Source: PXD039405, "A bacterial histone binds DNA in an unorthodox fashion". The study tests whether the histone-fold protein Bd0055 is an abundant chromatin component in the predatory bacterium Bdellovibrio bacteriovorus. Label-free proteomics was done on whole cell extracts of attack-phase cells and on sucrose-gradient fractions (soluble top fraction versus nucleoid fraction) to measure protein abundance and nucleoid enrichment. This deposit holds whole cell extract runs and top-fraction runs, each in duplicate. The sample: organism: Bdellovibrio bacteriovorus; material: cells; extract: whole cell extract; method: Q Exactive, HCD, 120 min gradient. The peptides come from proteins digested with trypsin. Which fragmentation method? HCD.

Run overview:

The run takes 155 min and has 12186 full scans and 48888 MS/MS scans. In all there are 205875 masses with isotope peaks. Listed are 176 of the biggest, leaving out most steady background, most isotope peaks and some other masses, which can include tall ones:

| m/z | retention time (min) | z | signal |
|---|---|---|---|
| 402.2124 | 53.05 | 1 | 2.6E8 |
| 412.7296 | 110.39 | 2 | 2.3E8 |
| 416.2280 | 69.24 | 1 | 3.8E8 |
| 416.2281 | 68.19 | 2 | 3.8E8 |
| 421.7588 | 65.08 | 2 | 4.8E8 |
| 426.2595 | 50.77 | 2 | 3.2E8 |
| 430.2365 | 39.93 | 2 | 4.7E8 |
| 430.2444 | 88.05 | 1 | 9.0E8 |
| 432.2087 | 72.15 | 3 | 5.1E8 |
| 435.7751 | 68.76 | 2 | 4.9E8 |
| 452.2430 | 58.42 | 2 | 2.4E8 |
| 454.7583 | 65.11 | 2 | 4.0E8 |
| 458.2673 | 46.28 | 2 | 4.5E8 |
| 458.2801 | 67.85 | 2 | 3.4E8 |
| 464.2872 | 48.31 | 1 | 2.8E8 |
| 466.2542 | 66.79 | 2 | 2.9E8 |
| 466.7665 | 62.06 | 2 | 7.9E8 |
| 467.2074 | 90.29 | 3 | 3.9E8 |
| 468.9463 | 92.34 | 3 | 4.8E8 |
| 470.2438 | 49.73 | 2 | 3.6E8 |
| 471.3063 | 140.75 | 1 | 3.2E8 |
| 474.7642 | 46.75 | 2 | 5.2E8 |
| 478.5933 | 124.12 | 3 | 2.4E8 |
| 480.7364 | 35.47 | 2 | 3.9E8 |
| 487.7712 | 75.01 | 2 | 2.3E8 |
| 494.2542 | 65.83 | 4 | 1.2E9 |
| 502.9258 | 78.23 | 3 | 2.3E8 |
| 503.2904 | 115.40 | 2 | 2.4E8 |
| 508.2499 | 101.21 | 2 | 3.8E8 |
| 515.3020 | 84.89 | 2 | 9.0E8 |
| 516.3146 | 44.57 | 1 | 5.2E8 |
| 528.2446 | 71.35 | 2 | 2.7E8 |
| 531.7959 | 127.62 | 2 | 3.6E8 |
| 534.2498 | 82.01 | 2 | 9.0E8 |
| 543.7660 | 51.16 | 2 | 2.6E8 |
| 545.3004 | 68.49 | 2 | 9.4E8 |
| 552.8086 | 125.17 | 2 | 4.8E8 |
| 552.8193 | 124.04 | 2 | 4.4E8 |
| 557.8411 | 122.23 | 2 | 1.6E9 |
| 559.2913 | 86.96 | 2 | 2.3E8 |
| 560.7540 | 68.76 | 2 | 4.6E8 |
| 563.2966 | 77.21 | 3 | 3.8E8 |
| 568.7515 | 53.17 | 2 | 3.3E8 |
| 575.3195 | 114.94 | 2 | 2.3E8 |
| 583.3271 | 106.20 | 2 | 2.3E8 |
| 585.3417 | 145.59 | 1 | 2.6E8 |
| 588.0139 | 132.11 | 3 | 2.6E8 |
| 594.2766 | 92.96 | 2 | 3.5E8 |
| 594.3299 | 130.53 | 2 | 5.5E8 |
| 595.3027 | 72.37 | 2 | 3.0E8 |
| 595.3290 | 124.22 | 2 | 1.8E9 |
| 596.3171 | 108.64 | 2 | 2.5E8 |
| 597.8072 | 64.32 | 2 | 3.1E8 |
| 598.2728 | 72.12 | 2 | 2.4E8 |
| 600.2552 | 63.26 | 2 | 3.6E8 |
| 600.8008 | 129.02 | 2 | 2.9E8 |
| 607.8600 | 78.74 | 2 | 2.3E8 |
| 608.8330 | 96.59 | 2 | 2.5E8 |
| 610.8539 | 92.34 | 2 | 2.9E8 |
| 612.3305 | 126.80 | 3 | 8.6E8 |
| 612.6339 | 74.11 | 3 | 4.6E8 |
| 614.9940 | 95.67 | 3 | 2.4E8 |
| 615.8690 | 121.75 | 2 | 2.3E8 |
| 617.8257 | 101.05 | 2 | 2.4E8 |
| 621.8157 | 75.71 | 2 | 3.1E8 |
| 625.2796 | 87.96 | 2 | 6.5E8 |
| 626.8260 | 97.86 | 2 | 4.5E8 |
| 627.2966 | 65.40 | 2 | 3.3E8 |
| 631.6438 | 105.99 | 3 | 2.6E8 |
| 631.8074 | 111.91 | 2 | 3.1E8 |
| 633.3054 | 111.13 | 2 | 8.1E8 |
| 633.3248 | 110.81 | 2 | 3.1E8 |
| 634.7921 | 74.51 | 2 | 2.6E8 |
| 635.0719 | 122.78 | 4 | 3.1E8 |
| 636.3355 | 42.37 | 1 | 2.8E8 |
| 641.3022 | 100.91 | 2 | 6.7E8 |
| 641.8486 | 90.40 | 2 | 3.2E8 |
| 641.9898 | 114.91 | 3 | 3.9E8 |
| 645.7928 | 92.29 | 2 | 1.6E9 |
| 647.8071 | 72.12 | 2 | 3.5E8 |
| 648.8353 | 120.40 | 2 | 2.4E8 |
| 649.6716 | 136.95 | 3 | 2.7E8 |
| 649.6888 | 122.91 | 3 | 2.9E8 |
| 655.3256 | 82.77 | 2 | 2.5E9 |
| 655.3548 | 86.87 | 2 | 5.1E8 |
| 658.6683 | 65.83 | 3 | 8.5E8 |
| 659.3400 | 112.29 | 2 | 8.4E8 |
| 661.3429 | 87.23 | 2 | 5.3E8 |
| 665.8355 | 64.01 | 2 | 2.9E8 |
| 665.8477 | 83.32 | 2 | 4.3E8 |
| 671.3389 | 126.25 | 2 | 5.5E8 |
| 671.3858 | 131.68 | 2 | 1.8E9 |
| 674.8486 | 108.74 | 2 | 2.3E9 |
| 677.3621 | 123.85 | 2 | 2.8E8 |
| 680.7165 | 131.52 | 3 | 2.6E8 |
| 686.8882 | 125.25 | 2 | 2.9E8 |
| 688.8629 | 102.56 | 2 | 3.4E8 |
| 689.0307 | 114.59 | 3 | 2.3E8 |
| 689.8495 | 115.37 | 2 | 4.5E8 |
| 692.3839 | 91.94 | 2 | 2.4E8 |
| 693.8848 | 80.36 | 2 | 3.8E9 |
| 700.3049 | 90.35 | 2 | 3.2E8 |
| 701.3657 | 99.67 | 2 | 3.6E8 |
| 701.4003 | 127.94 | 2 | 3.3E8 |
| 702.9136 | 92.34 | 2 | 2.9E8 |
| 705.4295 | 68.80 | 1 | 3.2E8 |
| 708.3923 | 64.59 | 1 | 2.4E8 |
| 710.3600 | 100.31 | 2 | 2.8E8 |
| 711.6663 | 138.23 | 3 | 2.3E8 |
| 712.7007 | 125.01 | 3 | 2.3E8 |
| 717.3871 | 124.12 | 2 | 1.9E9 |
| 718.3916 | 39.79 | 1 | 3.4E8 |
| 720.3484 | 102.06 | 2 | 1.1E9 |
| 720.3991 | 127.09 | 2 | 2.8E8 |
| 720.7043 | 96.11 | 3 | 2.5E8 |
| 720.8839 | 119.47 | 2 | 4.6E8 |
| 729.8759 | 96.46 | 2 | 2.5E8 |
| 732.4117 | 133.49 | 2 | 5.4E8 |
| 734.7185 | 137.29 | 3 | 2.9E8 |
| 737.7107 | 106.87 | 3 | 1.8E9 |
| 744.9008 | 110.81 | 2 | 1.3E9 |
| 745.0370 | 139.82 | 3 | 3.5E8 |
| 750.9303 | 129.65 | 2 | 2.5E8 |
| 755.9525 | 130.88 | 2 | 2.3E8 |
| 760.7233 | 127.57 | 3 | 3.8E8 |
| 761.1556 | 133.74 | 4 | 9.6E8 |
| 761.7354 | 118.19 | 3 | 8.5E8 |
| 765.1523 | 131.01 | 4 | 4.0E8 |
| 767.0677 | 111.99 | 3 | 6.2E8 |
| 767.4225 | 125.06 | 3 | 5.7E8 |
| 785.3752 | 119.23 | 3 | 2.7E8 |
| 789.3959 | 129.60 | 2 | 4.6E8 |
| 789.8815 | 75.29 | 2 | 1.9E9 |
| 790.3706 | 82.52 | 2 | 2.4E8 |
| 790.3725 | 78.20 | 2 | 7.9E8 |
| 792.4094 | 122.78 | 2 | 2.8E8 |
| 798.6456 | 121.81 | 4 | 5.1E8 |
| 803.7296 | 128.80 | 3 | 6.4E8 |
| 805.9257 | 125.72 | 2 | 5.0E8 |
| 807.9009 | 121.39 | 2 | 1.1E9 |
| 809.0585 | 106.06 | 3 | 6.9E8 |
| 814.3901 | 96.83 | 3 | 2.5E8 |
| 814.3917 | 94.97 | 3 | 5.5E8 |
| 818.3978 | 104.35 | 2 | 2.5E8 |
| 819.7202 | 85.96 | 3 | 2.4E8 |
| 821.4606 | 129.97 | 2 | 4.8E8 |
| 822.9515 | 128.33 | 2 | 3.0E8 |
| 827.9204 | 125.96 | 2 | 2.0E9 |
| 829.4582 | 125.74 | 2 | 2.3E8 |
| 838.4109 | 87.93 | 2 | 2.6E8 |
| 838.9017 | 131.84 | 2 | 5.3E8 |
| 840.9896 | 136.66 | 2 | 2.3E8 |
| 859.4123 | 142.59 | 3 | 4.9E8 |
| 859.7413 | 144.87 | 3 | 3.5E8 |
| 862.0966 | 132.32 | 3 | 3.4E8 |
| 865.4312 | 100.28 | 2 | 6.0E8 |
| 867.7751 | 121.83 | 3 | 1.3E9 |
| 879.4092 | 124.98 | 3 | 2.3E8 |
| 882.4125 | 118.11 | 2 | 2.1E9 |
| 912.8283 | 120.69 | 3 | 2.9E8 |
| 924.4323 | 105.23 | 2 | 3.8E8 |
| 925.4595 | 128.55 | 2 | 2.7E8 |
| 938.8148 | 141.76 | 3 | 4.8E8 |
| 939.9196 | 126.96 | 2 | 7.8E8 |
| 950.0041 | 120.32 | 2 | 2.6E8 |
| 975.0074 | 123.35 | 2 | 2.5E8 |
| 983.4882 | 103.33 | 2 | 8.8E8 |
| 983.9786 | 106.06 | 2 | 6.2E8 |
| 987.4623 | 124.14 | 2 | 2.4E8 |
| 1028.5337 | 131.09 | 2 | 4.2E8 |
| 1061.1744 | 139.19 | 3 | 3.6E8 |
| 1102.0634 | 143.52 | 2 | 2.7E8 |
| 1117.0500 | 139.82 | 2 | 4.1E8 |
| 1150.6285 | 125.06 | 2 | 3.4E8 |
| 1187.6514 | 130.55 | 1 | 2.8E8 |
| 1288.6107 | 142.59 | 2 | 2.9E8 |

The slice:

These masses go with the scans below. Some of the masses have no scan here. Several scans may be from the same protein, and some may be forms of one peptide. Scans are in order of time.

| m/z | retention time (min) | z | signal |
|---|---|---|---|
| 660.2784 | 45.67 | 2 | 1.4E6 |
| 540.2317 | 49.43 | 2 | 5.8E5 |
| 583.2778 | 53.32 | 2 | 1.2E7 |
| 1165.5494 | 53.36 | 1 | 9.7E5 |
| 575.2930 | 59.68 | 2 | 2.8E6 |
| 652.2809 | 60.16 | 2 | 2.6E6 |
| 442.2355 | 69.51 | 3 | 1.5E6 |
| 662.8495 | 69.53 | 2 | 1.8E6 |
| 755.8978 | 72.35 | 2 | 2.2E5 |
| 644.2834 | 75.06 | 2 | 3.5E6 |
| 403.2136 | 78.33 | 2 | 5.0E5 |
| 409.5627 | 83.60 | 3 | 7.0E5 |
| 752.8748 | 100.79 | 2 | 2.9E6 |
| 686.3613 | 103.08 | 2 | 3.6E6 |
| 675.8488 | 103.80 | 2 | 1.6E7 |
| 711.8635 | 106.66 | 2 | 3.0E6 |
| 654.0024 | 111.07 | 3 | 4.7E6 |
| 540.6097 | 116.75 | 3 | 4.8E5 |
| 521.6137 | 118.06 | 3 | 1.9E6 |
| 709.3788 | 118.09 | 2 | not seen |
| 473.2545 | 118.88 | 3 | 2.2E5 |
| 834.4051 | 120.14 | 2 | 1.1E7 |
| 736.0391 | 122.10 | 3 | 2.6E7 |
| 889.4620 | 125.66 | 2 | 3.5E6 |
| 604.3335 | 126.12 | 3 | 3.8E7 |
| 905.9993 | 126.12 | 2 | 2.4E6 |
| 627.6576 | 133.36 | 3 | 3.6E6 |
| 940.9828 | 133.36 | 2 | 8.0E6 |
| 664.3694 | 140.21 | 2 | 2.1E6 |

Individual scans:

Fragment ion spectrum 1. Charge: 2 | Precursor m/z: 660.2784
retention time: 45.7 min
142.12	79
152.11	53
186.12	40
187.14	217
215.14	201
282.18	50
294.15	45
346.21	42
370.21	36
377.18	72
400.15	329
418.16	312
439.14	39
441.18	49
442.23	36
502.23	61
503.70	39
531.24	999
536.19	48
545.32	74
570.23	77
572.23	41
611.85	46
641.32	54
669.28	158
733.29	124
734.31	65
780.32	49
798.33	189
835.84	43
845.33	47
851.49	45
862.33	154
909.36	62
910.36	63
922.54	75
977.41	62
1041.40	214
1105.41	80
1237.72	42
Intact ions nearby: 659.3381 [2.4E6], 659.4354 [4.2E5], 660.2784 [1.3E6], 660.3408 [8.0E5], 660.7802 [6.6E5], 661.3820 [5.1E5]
Possible sequences: {"LTDQEYEM[Oxidation]M[Oxidation]K": "confident"}
Matched peaks: 187.14 a2+, 215.14 b2+, 294.15 y2+, 377.18 y3-CH4SO+, 441.18 y3+, 536.19 int DQEY, 570.23 y4+, 733.29 y5+, 798.33 y6-CH4SO+, 862.33 y6+, 1105.41 y8+

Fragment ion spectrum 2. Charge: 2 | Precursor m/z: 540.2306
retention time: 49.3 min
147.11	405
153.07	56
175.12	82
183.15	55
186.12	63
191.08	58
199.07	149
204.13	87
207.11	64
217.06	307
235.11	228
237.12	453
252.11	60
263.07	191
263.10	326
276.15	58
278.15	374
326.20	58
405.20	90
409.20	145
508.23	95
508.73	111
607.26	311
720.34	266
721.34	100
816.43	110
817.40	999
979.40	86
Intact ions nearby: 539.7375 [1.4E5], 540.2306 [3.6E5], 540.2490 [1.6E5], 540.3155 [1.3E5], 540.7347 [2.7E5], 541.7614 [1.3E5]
Possible sequences: {"M[Oxidation]DPLSDEEK": "confident"}
Matched peaks: 147.11 y1+, 199.07 b2-CH4SO+, 252.11 y4-NH3++, 263.07 b2+, 276.15 y2+, 405.20 y3+, 409.20 y7++, 508.23 parent-CH4SO++, 508.73 parent-CH4SO++ isotope, 607.26 y5+, 720.34 y6+, 817.40 y7+

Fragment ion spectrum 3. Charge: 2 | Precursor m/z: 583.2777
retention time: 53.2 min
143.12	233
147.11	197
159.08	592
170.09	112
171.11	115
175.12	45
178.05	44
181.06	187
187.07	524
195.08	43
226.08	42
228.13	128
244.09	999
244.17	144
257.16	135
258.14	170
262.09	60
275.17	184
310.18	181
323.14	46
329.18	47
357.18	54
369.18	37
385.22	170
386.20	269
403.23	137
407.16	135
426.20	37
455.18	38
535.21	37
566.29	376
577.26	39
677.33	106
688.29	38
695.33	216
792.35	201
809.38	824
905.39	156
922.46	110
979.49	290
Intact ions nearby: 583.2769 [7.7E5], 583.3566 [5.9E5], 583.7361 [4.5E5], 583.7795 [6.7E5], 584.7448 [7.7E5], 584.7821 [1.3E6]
Possible sequences: {"DAGLNEYQQK": "confident"}
Matched peaks: 143.12 int GL-CO, 147.11 y1+, 159.08 a2+, 171.11 int GL, 187.07 b2+, 226.08 b3-H2O+, 228.13 int LN, 244.09 b3+, 257.16 y2-H2O+, 258.14 y2-NH3+, 275.17 y2+, 329.18 a4+, 357.18 b4+, 385.22 y3-H2O+, 386.20 y3-NH3+, 403.23 y3+, 407.16 int NEY, 535.21 int NEYQ, 566.29 y4+, 677.33 y5-H2O+, 695.33 y5+, 792.35 y6-NH3+, 809.38 y6+, 922.46 y7+, 979.49 y8+

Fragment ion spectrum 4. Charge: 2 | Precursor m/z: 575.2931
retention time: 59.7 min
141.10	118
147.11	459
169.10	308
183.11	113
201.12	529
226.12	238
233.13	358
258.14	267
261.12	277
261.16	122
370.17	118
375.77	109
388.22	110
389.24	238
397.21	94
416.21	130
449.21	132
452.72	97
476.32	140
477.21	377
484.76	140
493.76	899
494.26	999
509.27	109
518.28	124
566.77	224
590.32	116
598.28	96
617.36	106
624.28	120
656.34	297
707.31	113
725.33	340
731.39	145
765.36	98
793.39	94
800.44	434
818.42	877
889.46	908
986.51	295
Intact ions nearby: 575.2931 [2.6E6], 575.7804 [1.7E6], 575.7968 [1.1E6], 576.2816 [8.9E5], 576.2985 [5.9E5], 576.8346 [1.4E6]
Possible sequences: {"YPASNVEIEK": "confident"}
Matched peaks: 141.10 int PA-CO, 147.11 y1+, 169.10 int PA, 233.13 a2+, 258.14 y2-H2O+, 261.12 b2+, 370.17 int PASN, 389.24 y3+, 484.76 y9-H2O++, 493.76 y9++, 494.26 y9++ isotope, 518.28 y4+, 598.28 int PASNVE, 617.36 y5+, 731.39 y6+, 818.42 y7+, 889.46 y8+, 986.51 y9+

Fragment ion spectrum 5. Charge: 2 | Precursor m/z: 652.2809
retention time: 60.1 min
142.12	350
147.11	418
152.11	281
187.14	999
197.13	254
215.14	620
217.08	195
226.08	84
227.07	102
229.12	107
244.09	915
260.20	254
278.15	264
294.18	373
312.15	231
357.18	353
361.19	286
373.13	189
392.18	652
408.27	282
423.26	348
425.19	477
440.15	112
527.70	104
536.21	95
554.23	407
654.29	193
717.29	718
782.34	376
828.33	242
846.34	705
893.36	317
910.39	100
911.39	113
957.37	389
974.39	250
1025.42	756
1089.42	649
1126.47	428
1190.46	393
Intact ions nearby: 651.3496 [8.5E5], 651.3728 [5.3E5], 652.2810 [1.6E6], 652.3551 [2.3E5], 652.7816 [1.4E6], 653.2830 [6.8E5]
Relative to scan 1, this peptide measures about 16.00 Da lighter. Recurring here: that scan's b2+. Moved by the same mass: scan 1's y2+ to 278.15, y3+ to 425.19, y4+ to 554.23, y5+ to 717.29, y6+ to 846.34.
Possible sequences: {"LTDQEYEM[Oxidation]MK": "fairly confident", "LTDQEYEMM[Oxidation]K": "doubtful"}
Too few site-determining ions to place the modification firmly.
Matched peaks under the best match: 147.11 y1+, 187.14 a2+, 197.13 b2-H2O+, 215.14 b2+, 217.08 int TD, 244.09 int DQ, 278.15 y2+, 312.15 b3-H2O+, 361.19 y3-CH4SO+, 373.13 int DQE, 425.19 y3+, 440.15 int YEM[Oxidation], 554.23 y4+, 717.29 y5+, 782.34 y6-CH4SO+, 828.33 y6-H2O+, 846.34 y6+, 957.37 y7-NH3+, 974.39 y7+, 1025.42 y8-CH4SO+, 1089.42 y8+, 1126.47 y9-CH4SO+, 1190.46 y9+

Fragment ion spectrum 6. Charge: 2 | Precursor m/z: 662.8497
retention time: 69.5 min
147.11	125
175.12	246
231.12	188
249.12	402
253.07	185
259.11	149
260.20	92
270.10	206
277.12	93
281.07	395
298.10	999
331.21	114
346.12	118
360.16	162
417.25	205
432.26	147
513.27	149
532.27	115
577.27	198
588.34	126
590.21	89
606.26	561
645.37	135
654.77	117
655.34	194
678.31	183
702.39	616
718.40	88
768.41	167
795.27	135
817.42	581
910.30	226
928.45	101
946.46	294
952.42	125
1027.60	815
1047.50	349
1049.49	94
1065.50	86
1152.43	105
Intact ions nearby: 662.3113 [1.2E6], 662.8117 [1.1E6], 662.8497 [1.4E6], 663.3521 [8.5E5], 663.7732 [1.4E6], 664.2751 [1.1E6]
Possible sequences: {"C[Carbamidomethyl]HPVLSEEIIK": "confident"}
Matched peaks: 147.11 y1+, 260.20 y2+, 270.10 a2+, 298.10 b2+, 346.12 int SEE, 718.40 y6+, 952.42 b8+, 1027.60 y9+, 1065.50 b9+

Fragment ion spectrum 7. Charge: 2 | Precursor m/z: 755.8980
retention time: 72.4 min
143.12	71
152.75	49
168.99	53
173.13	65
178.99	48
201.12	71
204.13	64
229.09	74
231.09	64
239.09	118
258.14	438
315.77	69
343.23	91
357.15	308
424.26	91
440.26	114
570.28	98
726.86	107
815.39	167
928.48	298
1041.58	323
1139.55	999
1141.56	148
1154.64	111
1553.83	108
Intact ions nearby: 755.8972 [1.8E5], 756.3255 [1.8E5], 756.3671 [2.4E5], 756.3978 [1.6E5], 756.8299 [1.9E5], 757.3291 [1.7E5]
Possible sequences: {"NNQLLLLSHESSR": "fairly confident"}
Matched peaks: 229.09 b2+, 357.15 b3+, 815.39 y7+, 928.48 y8+, 1041.58 y9+, 1154.64 y10+

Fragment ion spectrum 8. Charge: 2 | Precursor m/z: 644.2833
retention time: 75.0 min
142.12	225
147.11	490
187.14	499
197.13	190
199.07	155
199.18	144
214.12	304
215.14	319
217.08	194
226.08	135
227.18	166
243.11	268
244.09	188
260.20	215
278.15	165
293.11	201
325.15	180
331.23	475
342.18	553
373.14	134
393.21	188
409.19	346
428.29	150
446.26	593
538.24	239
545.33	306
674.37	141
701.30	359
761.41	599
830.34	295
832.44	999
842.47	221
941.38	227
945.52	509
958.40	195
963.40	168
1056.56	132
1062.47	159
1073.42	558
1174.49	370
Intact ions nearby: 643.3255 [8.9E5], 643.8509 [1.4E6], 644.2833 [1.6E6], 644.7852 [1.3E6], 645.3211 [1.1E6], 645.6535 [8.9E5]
Against scan 5, this peptide measures about 16.00 Da lighter. Recurring here: that scan's b2+, y1+ and y2+. Moved by the same mass: that scan's y3+ to 409.19, y4+ to 538.24, y5+ to 701.30, y6+ to 830.34, y7+ to 958.40.
Possible sequences: {"LTDQEYEMMK": "confident"}
Matched peaks: 147.11 y1+, 187.14 a2+, 197.13 b2-H2O+, 215.14 b2+, 278.15 y2+, 373.14 int DQE, 409.19 y3+, 538.24 y4+, 701.30 y5+, 830.34 y6+, 941.38 y7-NH3+, 958.40 y7+

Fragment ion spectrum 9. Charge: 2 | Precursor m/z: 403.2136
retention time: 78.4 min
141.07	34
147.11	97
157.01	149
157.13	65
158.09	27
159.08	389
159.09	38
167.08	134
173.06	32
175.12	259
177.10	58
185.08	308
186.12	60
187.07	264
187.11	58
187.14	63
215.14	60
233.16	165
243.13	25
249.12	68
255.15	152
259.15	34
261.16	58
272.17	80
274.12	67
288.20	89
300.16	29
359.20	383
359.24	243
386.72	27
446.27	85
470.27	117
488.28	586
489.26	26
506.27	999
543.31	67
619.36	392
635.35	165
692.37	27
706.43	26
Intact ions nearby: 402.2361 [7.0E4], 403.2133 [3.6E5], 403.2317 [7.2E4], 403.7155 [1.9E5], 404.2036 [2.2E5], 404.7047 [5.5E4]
Possible sequences: {"DALFSPR": "confident"}
Matched peaks: 158.09 y1-NH3+, 159.08 a2+, 175.12 y1+, 187.07 b2+, 233.16 int LF-CO, 255.15 y2-NH3+, 261.16 int LF, 272.17 y2+, 300.16 b3+, 359.20 y3+, 506.27 y4+, 619.36 y5+

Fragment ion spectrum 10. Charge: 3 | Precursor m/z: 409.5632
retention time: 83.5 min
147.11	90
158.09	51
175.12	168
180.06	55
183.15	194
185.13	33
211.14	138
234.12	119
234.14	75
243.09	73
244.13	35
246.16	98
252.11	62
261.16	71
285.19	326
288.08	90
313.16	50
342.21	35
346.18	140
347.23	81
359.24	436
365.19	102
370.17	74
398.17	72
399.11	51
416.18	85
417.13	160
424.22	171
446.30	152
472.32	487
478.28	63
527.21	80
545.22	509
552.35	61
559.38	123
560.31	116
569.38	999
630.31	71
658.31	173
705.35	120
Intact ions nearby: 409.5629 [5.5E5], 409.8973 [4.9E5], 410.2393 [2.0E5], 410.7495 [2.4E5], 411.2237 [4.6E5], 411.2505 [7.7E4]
Possible sequences: {"KN[Deamidated]GDEIPLIAR": "confident"}
Matched peaks: 158.09 y1-NH3+, 175.12 y1+, 183.15 int IP-CO, 185.13 int IA, 211.14 int IP, 244.13 b2+, 246.16 y2+, 285.19 y5++, 288.08 int N[Deamidated]GD, 342.21 y3-NH3+, 359.24 y3+, 398.17 b4-H2O+, 416.18 b4+, 417.13 int N[Deamidated]GDE, 472.32 y4+, 527.21 b5-H2O+, 545.22 b5+, 552.35 y5-NH3+, 569.38 y5+, 630.31 a6+, 658.31 b6+

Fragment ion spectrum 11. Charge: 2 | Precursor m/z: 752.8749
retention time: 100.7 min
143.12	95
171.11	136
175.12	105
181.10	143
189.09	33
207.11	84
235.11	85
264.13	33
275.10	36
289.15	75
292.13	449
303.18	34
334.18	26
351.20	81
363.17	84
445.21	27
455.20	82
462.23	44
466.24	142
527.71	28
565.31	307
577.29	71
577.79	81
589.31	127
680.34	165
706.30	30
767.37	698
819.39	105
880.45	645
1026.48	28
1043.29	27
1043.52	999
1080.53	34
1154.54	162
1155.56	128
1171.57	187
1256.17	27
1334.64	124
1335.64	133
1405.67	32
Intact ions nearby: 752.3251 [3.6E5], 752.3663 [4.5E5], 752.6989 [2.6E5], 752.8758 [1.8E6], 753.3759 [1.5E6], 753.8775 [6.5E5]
Possible sequences: {"VAYQYLSDVYQR": "confident"}
Matched peaks: 143.12 a2+, 171.11 b2+, 175.12 y1+, 207.11 int AY-CO, 235.11 int AY, 264.13 int YQ-CO, 292.13 int YQ, 303.18 y2+, 334.18 b3+, 363.17 int AYQ, 445.21 b4-NH3+, 455.20 int YQY, 462.23 b4+, 466.24 y3+, 565.31 y4+, 680.34 y5+, 767.37 y6+, 880.45 y7+, 1043.52 y8+, 1154.54 y9-NH3+, 1171.57 y9+, 1334.64 y10+, 1335.64 y10+ isotope, 1405.67 y11+

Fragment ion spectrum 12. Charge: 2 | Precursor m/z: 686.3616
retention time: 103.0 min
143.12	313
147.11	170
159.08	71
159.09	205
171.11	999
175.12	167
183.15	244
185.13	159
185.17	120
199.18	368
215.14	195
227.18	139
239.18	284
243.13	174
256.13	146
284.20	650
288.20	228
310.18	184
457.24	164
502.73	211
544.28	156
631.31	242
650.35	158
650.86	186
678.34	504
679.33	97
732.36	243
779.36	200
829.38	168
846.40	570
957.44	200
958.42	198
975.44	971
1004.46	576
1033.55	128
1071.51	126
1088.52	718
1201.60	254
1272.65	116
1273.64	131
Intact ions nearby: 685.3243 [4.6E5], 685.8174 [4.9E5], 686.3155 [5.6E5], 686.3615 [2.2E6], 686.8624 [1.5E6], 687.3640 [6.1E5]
Possible sequences: {"VALLENTSSFYK": "confident"}
Matched peaks: 143.12 a2+, 147.11 y1+, 171.11 b2+, 185.13 int AL, 199.18 int LL-CO, 215.14 int LE-CO, 227.18 int LL, 243.13 int LE, 284.20 b3+, 310.18 y2+, 457.24 y3+, 544.28 y4+, 631.31 y5+, 732.36 y6+, 829.38 y7-NH3+, 846.40 y7+, 957.44 y8-H2O+, 958.42 y8-NH3+, 975.44 y8+, 1071.51 y9-NH3+, 1088.52 y9+, 1272.65 y11+

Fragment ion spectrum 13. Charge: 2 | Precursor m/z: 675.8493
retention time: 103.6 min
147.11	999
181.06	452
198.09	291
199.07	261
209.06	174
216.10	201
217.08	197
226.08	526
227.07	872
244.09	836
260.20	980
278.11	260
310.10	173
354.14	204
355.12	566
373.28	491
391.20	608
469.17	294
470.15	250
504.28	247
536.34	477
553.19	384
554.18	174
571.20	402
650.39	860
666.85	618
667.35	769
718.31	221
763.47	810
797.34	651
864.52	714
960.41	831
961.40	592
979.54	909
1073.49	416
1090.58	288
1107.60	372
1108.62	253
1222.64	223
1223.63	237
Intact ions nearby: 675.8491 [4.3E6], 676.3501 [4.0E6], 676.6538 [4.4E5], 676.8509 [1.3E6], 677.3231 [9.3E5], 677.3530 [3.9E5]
Possible sequences: {"QDQDTLNYLIK": "confident"}
Matched peaks: 147.11 y1+, 199.07 int DT-H2O, 216.10 a2+, 217.08 int DT, 226.08 b2-H2O+, 227.07 b2-NH3+, 244.09 b2+, 260.20 y2+, 278.11 int NY, 354.14 b3-H2O+, 355.12 b3-NH3+, 373.28 y3+, 391.20 int LNY, 469.17 b4-H2O+, 470.15 b4-NH3+, 504.28 int LNYL, 536.34 y4+, 571.20 b5-NH3+, 650.39 y5+, 666.85 parent-H2O++, 667.35 parent-H2O++ isotope, 763.47 y6+, 797.34 b7-H2O+, 864.52 y7+, 960.41 b8-H2O+, 961.40 b8-NH3+, 979.54 y8+, 1073.49 b9-H2O+, 1090.58 y9-NH3+, 1107.60 y9+, 1222.64 y10+, 1223.63 y10+ isotope

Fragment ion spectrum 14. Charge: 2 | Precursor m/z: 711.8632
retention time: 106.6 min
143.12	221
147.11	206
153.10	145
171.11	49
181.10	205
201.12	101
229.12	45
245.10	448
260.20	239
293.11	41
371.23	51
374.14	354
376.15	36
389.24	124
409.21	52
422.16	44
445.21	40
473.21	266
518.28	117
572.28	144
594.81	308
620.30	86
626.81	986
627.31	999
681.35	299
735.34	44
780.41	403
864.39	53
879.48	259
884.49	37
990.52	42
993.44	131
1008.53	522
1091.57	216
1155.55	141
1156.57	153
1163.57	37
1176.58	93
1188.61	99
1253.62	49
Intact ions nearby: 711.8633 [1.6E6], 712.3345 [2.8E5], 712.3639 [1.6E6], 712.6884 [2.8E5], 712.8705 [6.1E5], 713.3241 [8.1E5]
Possible sequences: {"GLPM[Oxidation]EVVYEELK": "confident"}
Matched peaks: 143.12 a2+, 147.11 y1+, 153.10 b2-H2O+, 171.11 b2+, 201.12 int EV-CO, 229.12 int EV, 245.10 int PM[Oxidation], 260.20 y2+, 293.11 int YE, 371.23 y3-H2O+, 374.14 int PM[Oxidation]E, 376.15 int M[Oxidation]EV, 389.24 y3+, 422.16 int YEE, 473.21 int PM[Oxidation]EV, 518.28 y4+, 572.28 int PM[Oxidation]EVV, 594.81 y10-CH4SO++, 626.81 y10++, 627.31 y10++ isotope, 681.35 y5+, 780.41 y6+, 879.48 y7+, 990.52 y8-H2O+, 1008.53 y8+, 1091.57 y9-CH4SO+, 1155.55 y9+, 1188.61 y10-CH4SO+

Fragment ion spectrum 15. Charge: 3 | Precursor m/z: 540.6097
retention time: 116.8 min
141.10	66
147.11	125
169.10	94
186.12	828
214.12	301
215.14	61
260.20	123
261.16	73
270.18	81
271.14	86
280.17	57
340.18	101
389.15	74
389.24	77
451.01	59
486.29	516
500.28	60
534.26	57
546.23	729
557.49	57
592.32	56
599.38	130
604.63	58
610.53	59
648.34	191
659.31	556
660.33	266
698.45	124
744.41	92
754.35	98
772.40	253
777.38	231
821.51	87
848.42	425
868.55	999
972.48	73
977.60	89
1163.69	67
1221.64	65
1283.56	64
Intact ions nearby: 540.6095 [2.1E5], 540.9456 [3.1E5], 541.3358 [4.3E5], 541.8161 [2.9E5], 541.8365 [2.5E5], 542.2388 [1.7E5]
Possible sequences: {"RMEELLAEMQELK": "confident"}
Matched peaks: 147.11 y1+, 260.20 y2+, 389.15 int EMQ, 389.24 y3+, 500.28 y4-NH3+, 546.23 b4+, 648.34 y5+, 659.31 b5+, 744.41 a6+, 772.40 b6+, 777.38 y6+, 848.42 y7+, 972.48 b8+
Likely co-fragmented peptide: NVGLVLPELK, charge 2, m/z 541.33; its peaks: 214.12 b2+, 271.14 b3+, 486.29 y4+, 599.38 y5+, 698.45 y6+, 868.55 y8+

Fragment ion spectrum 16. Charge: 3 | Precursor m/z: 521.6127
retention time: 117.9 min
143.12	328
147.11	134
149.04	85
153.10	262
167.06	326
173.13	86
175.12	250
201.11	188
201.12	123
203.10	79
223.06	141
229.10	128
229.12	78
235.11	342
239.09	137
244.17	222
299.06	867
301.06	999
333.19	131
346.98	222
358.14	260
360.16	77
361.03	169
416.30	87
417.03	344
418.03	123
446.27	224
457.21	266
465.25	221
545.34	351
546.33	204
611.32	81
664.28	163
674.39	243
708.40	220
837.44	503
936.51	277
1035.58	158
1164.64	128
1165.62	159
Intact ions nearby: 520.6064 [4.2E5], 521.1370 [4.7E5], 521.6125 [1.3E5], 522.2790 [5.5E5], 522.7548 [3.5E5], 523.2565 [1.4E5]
Possible sequences: {"GLPMEVVYEELKR": "confident"}
Matched peaks: 143.12 a2+, 153.10 b2-H2O+, 175.12 y1+, 358.14 int PME, 360.16 int MEV, 416.30 y3+, 457.21 int PMEV, 545.34 y4+, 674.39 y5+, 837.44 y6+, 936.51 y7+, 1035.58 y8+, 1164.64 y9+

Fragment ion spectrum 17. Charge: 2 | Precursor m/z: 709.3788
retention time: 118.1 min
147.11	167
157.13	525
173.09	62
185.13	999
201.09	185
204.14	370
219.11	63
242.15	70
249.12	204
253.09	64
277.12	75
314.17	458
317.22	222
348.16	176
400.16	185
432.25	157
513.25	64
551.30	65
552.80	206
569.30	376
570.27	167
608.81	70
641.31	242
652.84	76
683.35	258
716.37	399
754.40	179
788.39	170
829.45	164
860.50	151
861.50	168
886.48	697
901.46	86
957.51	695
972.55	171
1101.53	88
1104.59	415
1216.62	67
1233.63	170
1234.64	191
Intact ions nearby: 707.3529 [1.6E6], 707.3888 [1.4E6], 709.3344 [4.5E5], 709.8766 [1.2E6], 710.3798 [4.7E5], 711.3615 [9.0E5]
Possible sequences: {"LAEFAGLFHDIGK": "confident"}
Matched peaks: 147.11 y1+, 157.13 a2+, 173.09 int AE-CO, 185.13 b2+, 201.09 int AE, 204.14 y2+, 219.11 int FA, 242.15 int AGL, 249.12 int EF-CO, 253.09 int HD, 277.12 int EF, 314.17 b3+, 317.22 y3+, 348.16 int AEF, 400.16 int FHD, 432.25 y4+, 513.25 int LFHD, 551.30 y5-H2O+, 552.80 y10++, 569.30 y5+, 608.81 y11-NH3++, 652.84 y12++, 716.37 y6+, 829.45 y7+, 886.48 y8+, 957.51 y9+, 1101.53 b10+, 1104.59 y10+, 1216.62 y11-NH3+, 1233.63 y11+, 1234.64 y11+ isotope

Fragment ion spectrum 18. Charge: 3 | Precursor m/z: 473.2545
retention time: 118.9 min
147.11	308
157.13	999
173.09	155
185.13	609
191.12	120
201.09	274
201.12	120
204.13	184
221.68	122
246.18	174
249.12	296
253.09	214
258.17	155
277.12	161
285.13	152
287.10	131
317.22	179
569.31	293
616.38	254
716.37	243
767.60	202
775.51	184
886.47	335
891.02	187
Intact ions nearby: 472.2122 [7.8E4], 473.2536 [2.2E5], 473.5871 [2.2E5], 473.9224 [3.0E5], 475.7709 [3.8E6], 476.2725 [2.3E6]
The same neutral mass as scan 17, at another charge. Recurring here: scan 17's b2+, y1+, y2+, y3+, y5+, y6+ and y8+.
Possible sequences: {"LAEFAGLFHDIGK": "confident"}
Matched peaks: 147.11 y1+, 157.13 a2+, 173.09 int AE-CO, 185.13 b2+, 201.09 int AE, 204.13 y2+, 249.12 int EF-CO, 253.09 int HD, 277.12 int EF, 285.13 int FH, 317.22 y3+, 569.31 y5+, 716.37 y6+, 886.47 y8+

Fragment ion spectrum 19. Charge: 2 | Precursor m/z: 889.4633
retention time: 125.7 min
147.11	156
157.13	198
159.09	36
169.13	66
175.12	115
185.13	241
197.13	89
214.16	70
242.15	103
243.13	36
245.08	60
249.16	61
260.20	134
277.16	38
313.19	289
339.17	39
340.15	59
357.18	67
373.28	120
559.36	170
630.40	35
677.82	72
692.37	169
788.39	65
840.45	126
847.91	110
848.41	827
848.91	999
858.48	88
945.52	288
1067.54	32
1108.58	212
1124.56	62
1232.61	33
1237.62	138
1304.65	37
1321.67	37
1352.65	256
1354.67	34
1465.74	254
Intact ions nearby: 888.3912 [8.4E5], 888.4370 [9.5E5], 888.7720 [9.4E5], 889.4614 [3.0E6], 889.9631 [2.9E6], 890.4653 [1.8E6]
Possible sequences: {"ALQLDEYSNNAWLLK": "confident"}
Matched peaks: 147.11 y1+, 157.13 a2+, 159.09 W immonium, 185.13 b2+, 214.16 int LQ-CO, 242.15 int LQ, 245.08 int DE, 260.20 y2+, 313.19 b3+, 357.18 int QLD, 373.28 y3+, 559.36 y4+, 630.40 y5+, 788.39 y13-H2O++, 858.48 y7+, 945.52 y8+, 1108.58 y9+, 1237.62 y10+, 1352.65 y11+, 1465.74 y12+

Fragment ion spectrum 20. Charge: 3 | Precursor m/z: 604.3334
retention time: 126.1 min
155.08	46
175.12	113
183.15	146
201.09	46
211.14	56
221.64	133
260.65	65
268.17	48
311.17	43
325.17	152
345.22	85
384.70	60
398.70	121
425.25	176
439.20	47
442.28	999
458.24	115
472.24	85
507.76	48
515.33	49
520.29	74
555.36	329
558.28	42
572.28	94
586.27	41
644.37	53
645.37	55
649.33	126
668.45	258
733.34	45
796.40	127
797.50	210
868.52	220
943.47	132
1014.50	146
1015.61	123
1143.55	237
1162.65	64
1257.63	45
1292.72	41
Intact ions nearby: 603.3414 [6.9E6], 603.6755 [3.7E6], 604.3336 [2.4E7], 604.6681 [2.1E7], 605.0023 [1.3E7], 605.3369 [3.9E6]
Possible sequences: {"PLATHEFFAEILPGIR": "confident"}
Matched peaks: 155.08 int PG, 175.12 y1+, 183.15 a2+, 201.09 int AE, 211.14 b2+, 221.64 y4++, 260.65 b5++, 268.17 int LPG, 325.17 b6++, 345.22 y3+, 398.70 b7++, 425.25 y4-NH3+, 439.20 int ATHE, 442.28 y4+, 472.24 b8++, 507.76 b9++, 520.29 b5+, 555.36 y5+, 572.28 b10++, 649.33 b6+, 668.45 y6+, 796.40 b7+, 868.52 y8+, 943.47 b8+, 1014.50 b9+, 1143.55 b10+

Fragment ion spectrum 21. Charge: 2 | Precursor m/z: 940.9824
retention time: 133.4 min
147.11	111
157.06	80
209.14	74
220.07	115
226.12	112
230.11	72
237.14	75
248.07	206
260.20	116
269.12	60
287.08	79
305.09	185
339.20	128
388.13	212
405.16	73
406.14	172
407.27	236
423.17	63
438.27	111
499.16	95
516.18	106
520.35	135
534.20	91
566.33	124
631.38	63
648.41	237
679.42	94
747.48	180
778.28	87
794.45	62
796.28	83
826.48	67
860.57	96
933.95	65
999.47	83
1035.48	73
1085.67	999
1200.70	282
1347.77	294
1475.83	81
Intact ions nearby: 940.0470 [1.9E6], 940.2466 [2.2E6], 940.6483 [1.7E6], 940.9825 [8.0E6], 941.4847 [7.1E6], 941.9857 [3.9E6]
Possible sequences: {"C[Carbamidomethyl]SGTQFDPQLVQIFLK": "confident"}
Matched peaks: 147.11 y1+, 220.07 a2+, 226.12 int PQ, 230.11 int TQ, 248.07 b2+, 260.20 y2+, 287.08 b3-H2O+, 305.09 b3+, 339.20 int PQL, 388.13 b4-H2O+, 406.14 b4+, 407.27 y3+, 438.27 int PQLV, 516.18 b5-H2O+, 520.35 y4+, 534.20 b5+, 566.33 int PQLVQ, 631.38 y5-NH3+, 648.41 y5+, 679.42 int PQLVQI, 747.48 y6+, 778.28 b7-H2O+, 860.57 y7+, 1085.67 y9+, 1200.70 y10+, 1347.77 y11+, 1475.83 y12+

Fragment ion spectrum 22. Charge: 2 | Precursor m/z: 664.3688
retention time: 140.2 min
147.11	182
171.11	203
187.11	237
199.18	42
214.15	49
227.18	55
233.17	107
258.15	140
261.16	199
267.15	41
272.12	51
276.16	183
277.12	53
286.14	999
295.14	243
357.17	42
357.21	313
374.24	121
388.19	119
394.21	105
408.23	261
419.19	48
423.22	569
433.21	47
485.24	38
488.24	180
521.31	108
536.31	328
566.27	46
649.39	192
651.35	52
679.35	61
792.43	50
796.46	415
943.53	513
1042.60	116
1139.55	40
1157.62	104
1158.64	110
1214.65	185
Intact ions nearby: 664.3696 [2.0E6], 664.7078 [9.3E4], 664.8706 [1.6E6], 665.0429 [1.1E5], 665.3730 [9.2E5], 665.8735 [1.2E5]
Possible sequences: {"LGDVFFLIFEK": "confident"}
Matched peaks: 147.11 y1+, 171.11 b2+, 199.18 int LI-CO, 227.18 int LI, 233.17 int FL-CO, 258.15 a3+, 261.16 int FL, 267.15 int FF-CO, 272.12 int GDV, 276.16 y2+, 277.12 int FE, 286.14 b3+, 295.14 int FF, 374.24 int FLI, 394.21 int VFF, 408.23 int FFL, 419.19 int GDVF, 423.22 y3+, 521.31 int FFLI, 536.31 y4+, 649.39 y5+, 651.35 a6+, 679.35 b6+, 792.43 b7+, 796.46 y6+, 943.53 y7+, 1042.60 y8+, 1157.62 y9+, 1214.65 y10+

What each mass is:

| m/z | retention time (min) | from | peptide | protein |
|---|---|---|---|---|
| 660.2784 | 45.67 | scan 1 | LTDQEYEM[Oxidation]M[Oxidation]K | Putative integral membrane protein containing HD domain (Q6MKH2) |
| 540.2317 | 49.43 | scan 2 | M[Oxidation]DPLSDEEK | Uncharacterized protein (Q6MIX7) |
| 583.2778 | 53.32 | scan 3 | DAGLNEYQQK | Putative integral membrane protein containing HD domain (Q6MKH2) |
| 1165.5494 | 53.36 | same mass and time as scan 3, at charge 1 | DAGLNEYQQK | Putative integral membrane protein containing HD domain (Q6MKH2) |
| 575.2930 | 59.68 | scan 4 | YPASNVEIEK | Uncharacterized protein (Q6MIX7) |
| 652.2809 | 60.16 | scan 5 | LTDQEYEM[Oxidation]MK (site uncertain) | Putative integral membrane protein containing HD domain (Q6MKH2) |
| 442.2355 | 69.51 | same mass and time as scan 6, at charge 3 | C[Carbamidomethyl]HPVLSEEIIK | Putative integral membrane protein containing HD domain (Q6MKH2) |
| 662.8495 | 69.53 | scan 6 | C[Carbamidomethyl]HPVLSEEIIK | Putative integral membrane protein containing HD domain (Q6MKH2) |
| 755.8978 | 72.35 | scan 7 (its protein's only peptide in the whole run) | NNQLLLLSHESSR | Uncharacterized protein (Q6MPS2) (rests on one peptide) |
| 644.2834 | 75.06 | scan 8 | LTDQEYEMMK | Putative integral membrane protein containing HD domain (Q6MKH2) |
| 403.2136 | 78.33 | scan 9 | DALFSPR | Uncharacterized protein (Q6MIX7) |
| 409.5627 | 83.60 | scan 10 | KN[Deamidated]GDEIPLIAR | Putative integral membrane protein containing HD domain (Q6MKH2) |
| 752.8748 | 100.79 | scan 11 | VAYQYLSDVYQR | Uncharacterized protein (Q6MIX7) |
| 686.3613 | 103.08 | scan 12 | VALLENTSSFYK | Uncharacterized protein (Q6MIX7) |
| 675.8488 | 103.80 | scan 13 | QDQDTLNYLIK | Putative integral membrane protein containing HD domain (Q6MKH2) |
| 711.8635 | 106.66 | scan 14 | GLPM[Oxidation]EVVYEELK | Putative integral membrane protein containing HD domain (Q6MKH2) |
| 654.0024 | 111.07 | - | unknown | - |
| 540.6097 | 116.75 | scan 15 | RMEELLAEMQELK | Uncharacterized protein (Q6MIX7) |
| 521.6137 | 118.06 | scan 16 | GLPMEVVYEELKR | Putative integral membrane protein containing HD domain (Q6MKH2) |
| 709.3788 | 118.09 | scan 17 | LAEFAGLFHDIGK | Putative integral membrane protein containing HD domain (Q6MKH2) |
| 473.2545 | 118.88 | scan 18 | LAEFAGLFHDIGK | Putative integral membrane protein containing HD domain (Q6MKH2) |
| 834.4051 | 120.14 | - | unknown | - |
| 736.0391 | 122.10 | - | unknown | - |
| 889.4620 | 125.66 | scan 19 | ALQLDEYSNNAWLLK | Uncharacterized protein (Q6MIX7) |
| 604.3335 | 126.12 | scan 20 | PLATHEFFAEILPGIR | Putative integral membrane protein containing HD domain (Q6MKH2) |
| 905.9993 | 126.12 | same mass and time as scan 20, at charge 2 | PLATHEFFAEILPGIR | Putative integral membrane protein containing HD domain (Q6MKH2) |
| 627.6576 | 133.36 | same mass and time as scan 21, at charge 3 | C[Carbamidomethyl]SGTQFDPQLVQIFLK | Putative integral membrane protein containing HD domain (Q6MKH2) |
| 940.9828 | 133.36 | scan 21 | C[Carbamidomethyl]SGTQFDPQLVQIFLK | Putative integral membrane protein containing HD domain (Q6MKH2) |
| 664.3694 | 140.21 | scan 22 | LGDVFFLIFEK | Uncharacterized protein (Q6MIX7) |

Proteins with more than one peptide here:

- Scans 1, 3, 5, 6, 8, 10, 13, 14, 16, 17, 18, 20 and 21: 10 peptides of Putative integral membrane protein containing HD domain (Bd2421, Q6MKH2). These scans cover residues 47-69, 83-119, 134-144, 164-192 and 202-212 of its 215 residues.
- Scans 2, 4, 9, 11, 12, 15, 19 and 22: 8 peptides of Uncharacterized protein (Bd3018, Q6MIX7). These scans cover residues 68-78, 102-110, 142-154, 157-175, 217-231, 260-271 and 286-295 of its 302 residues.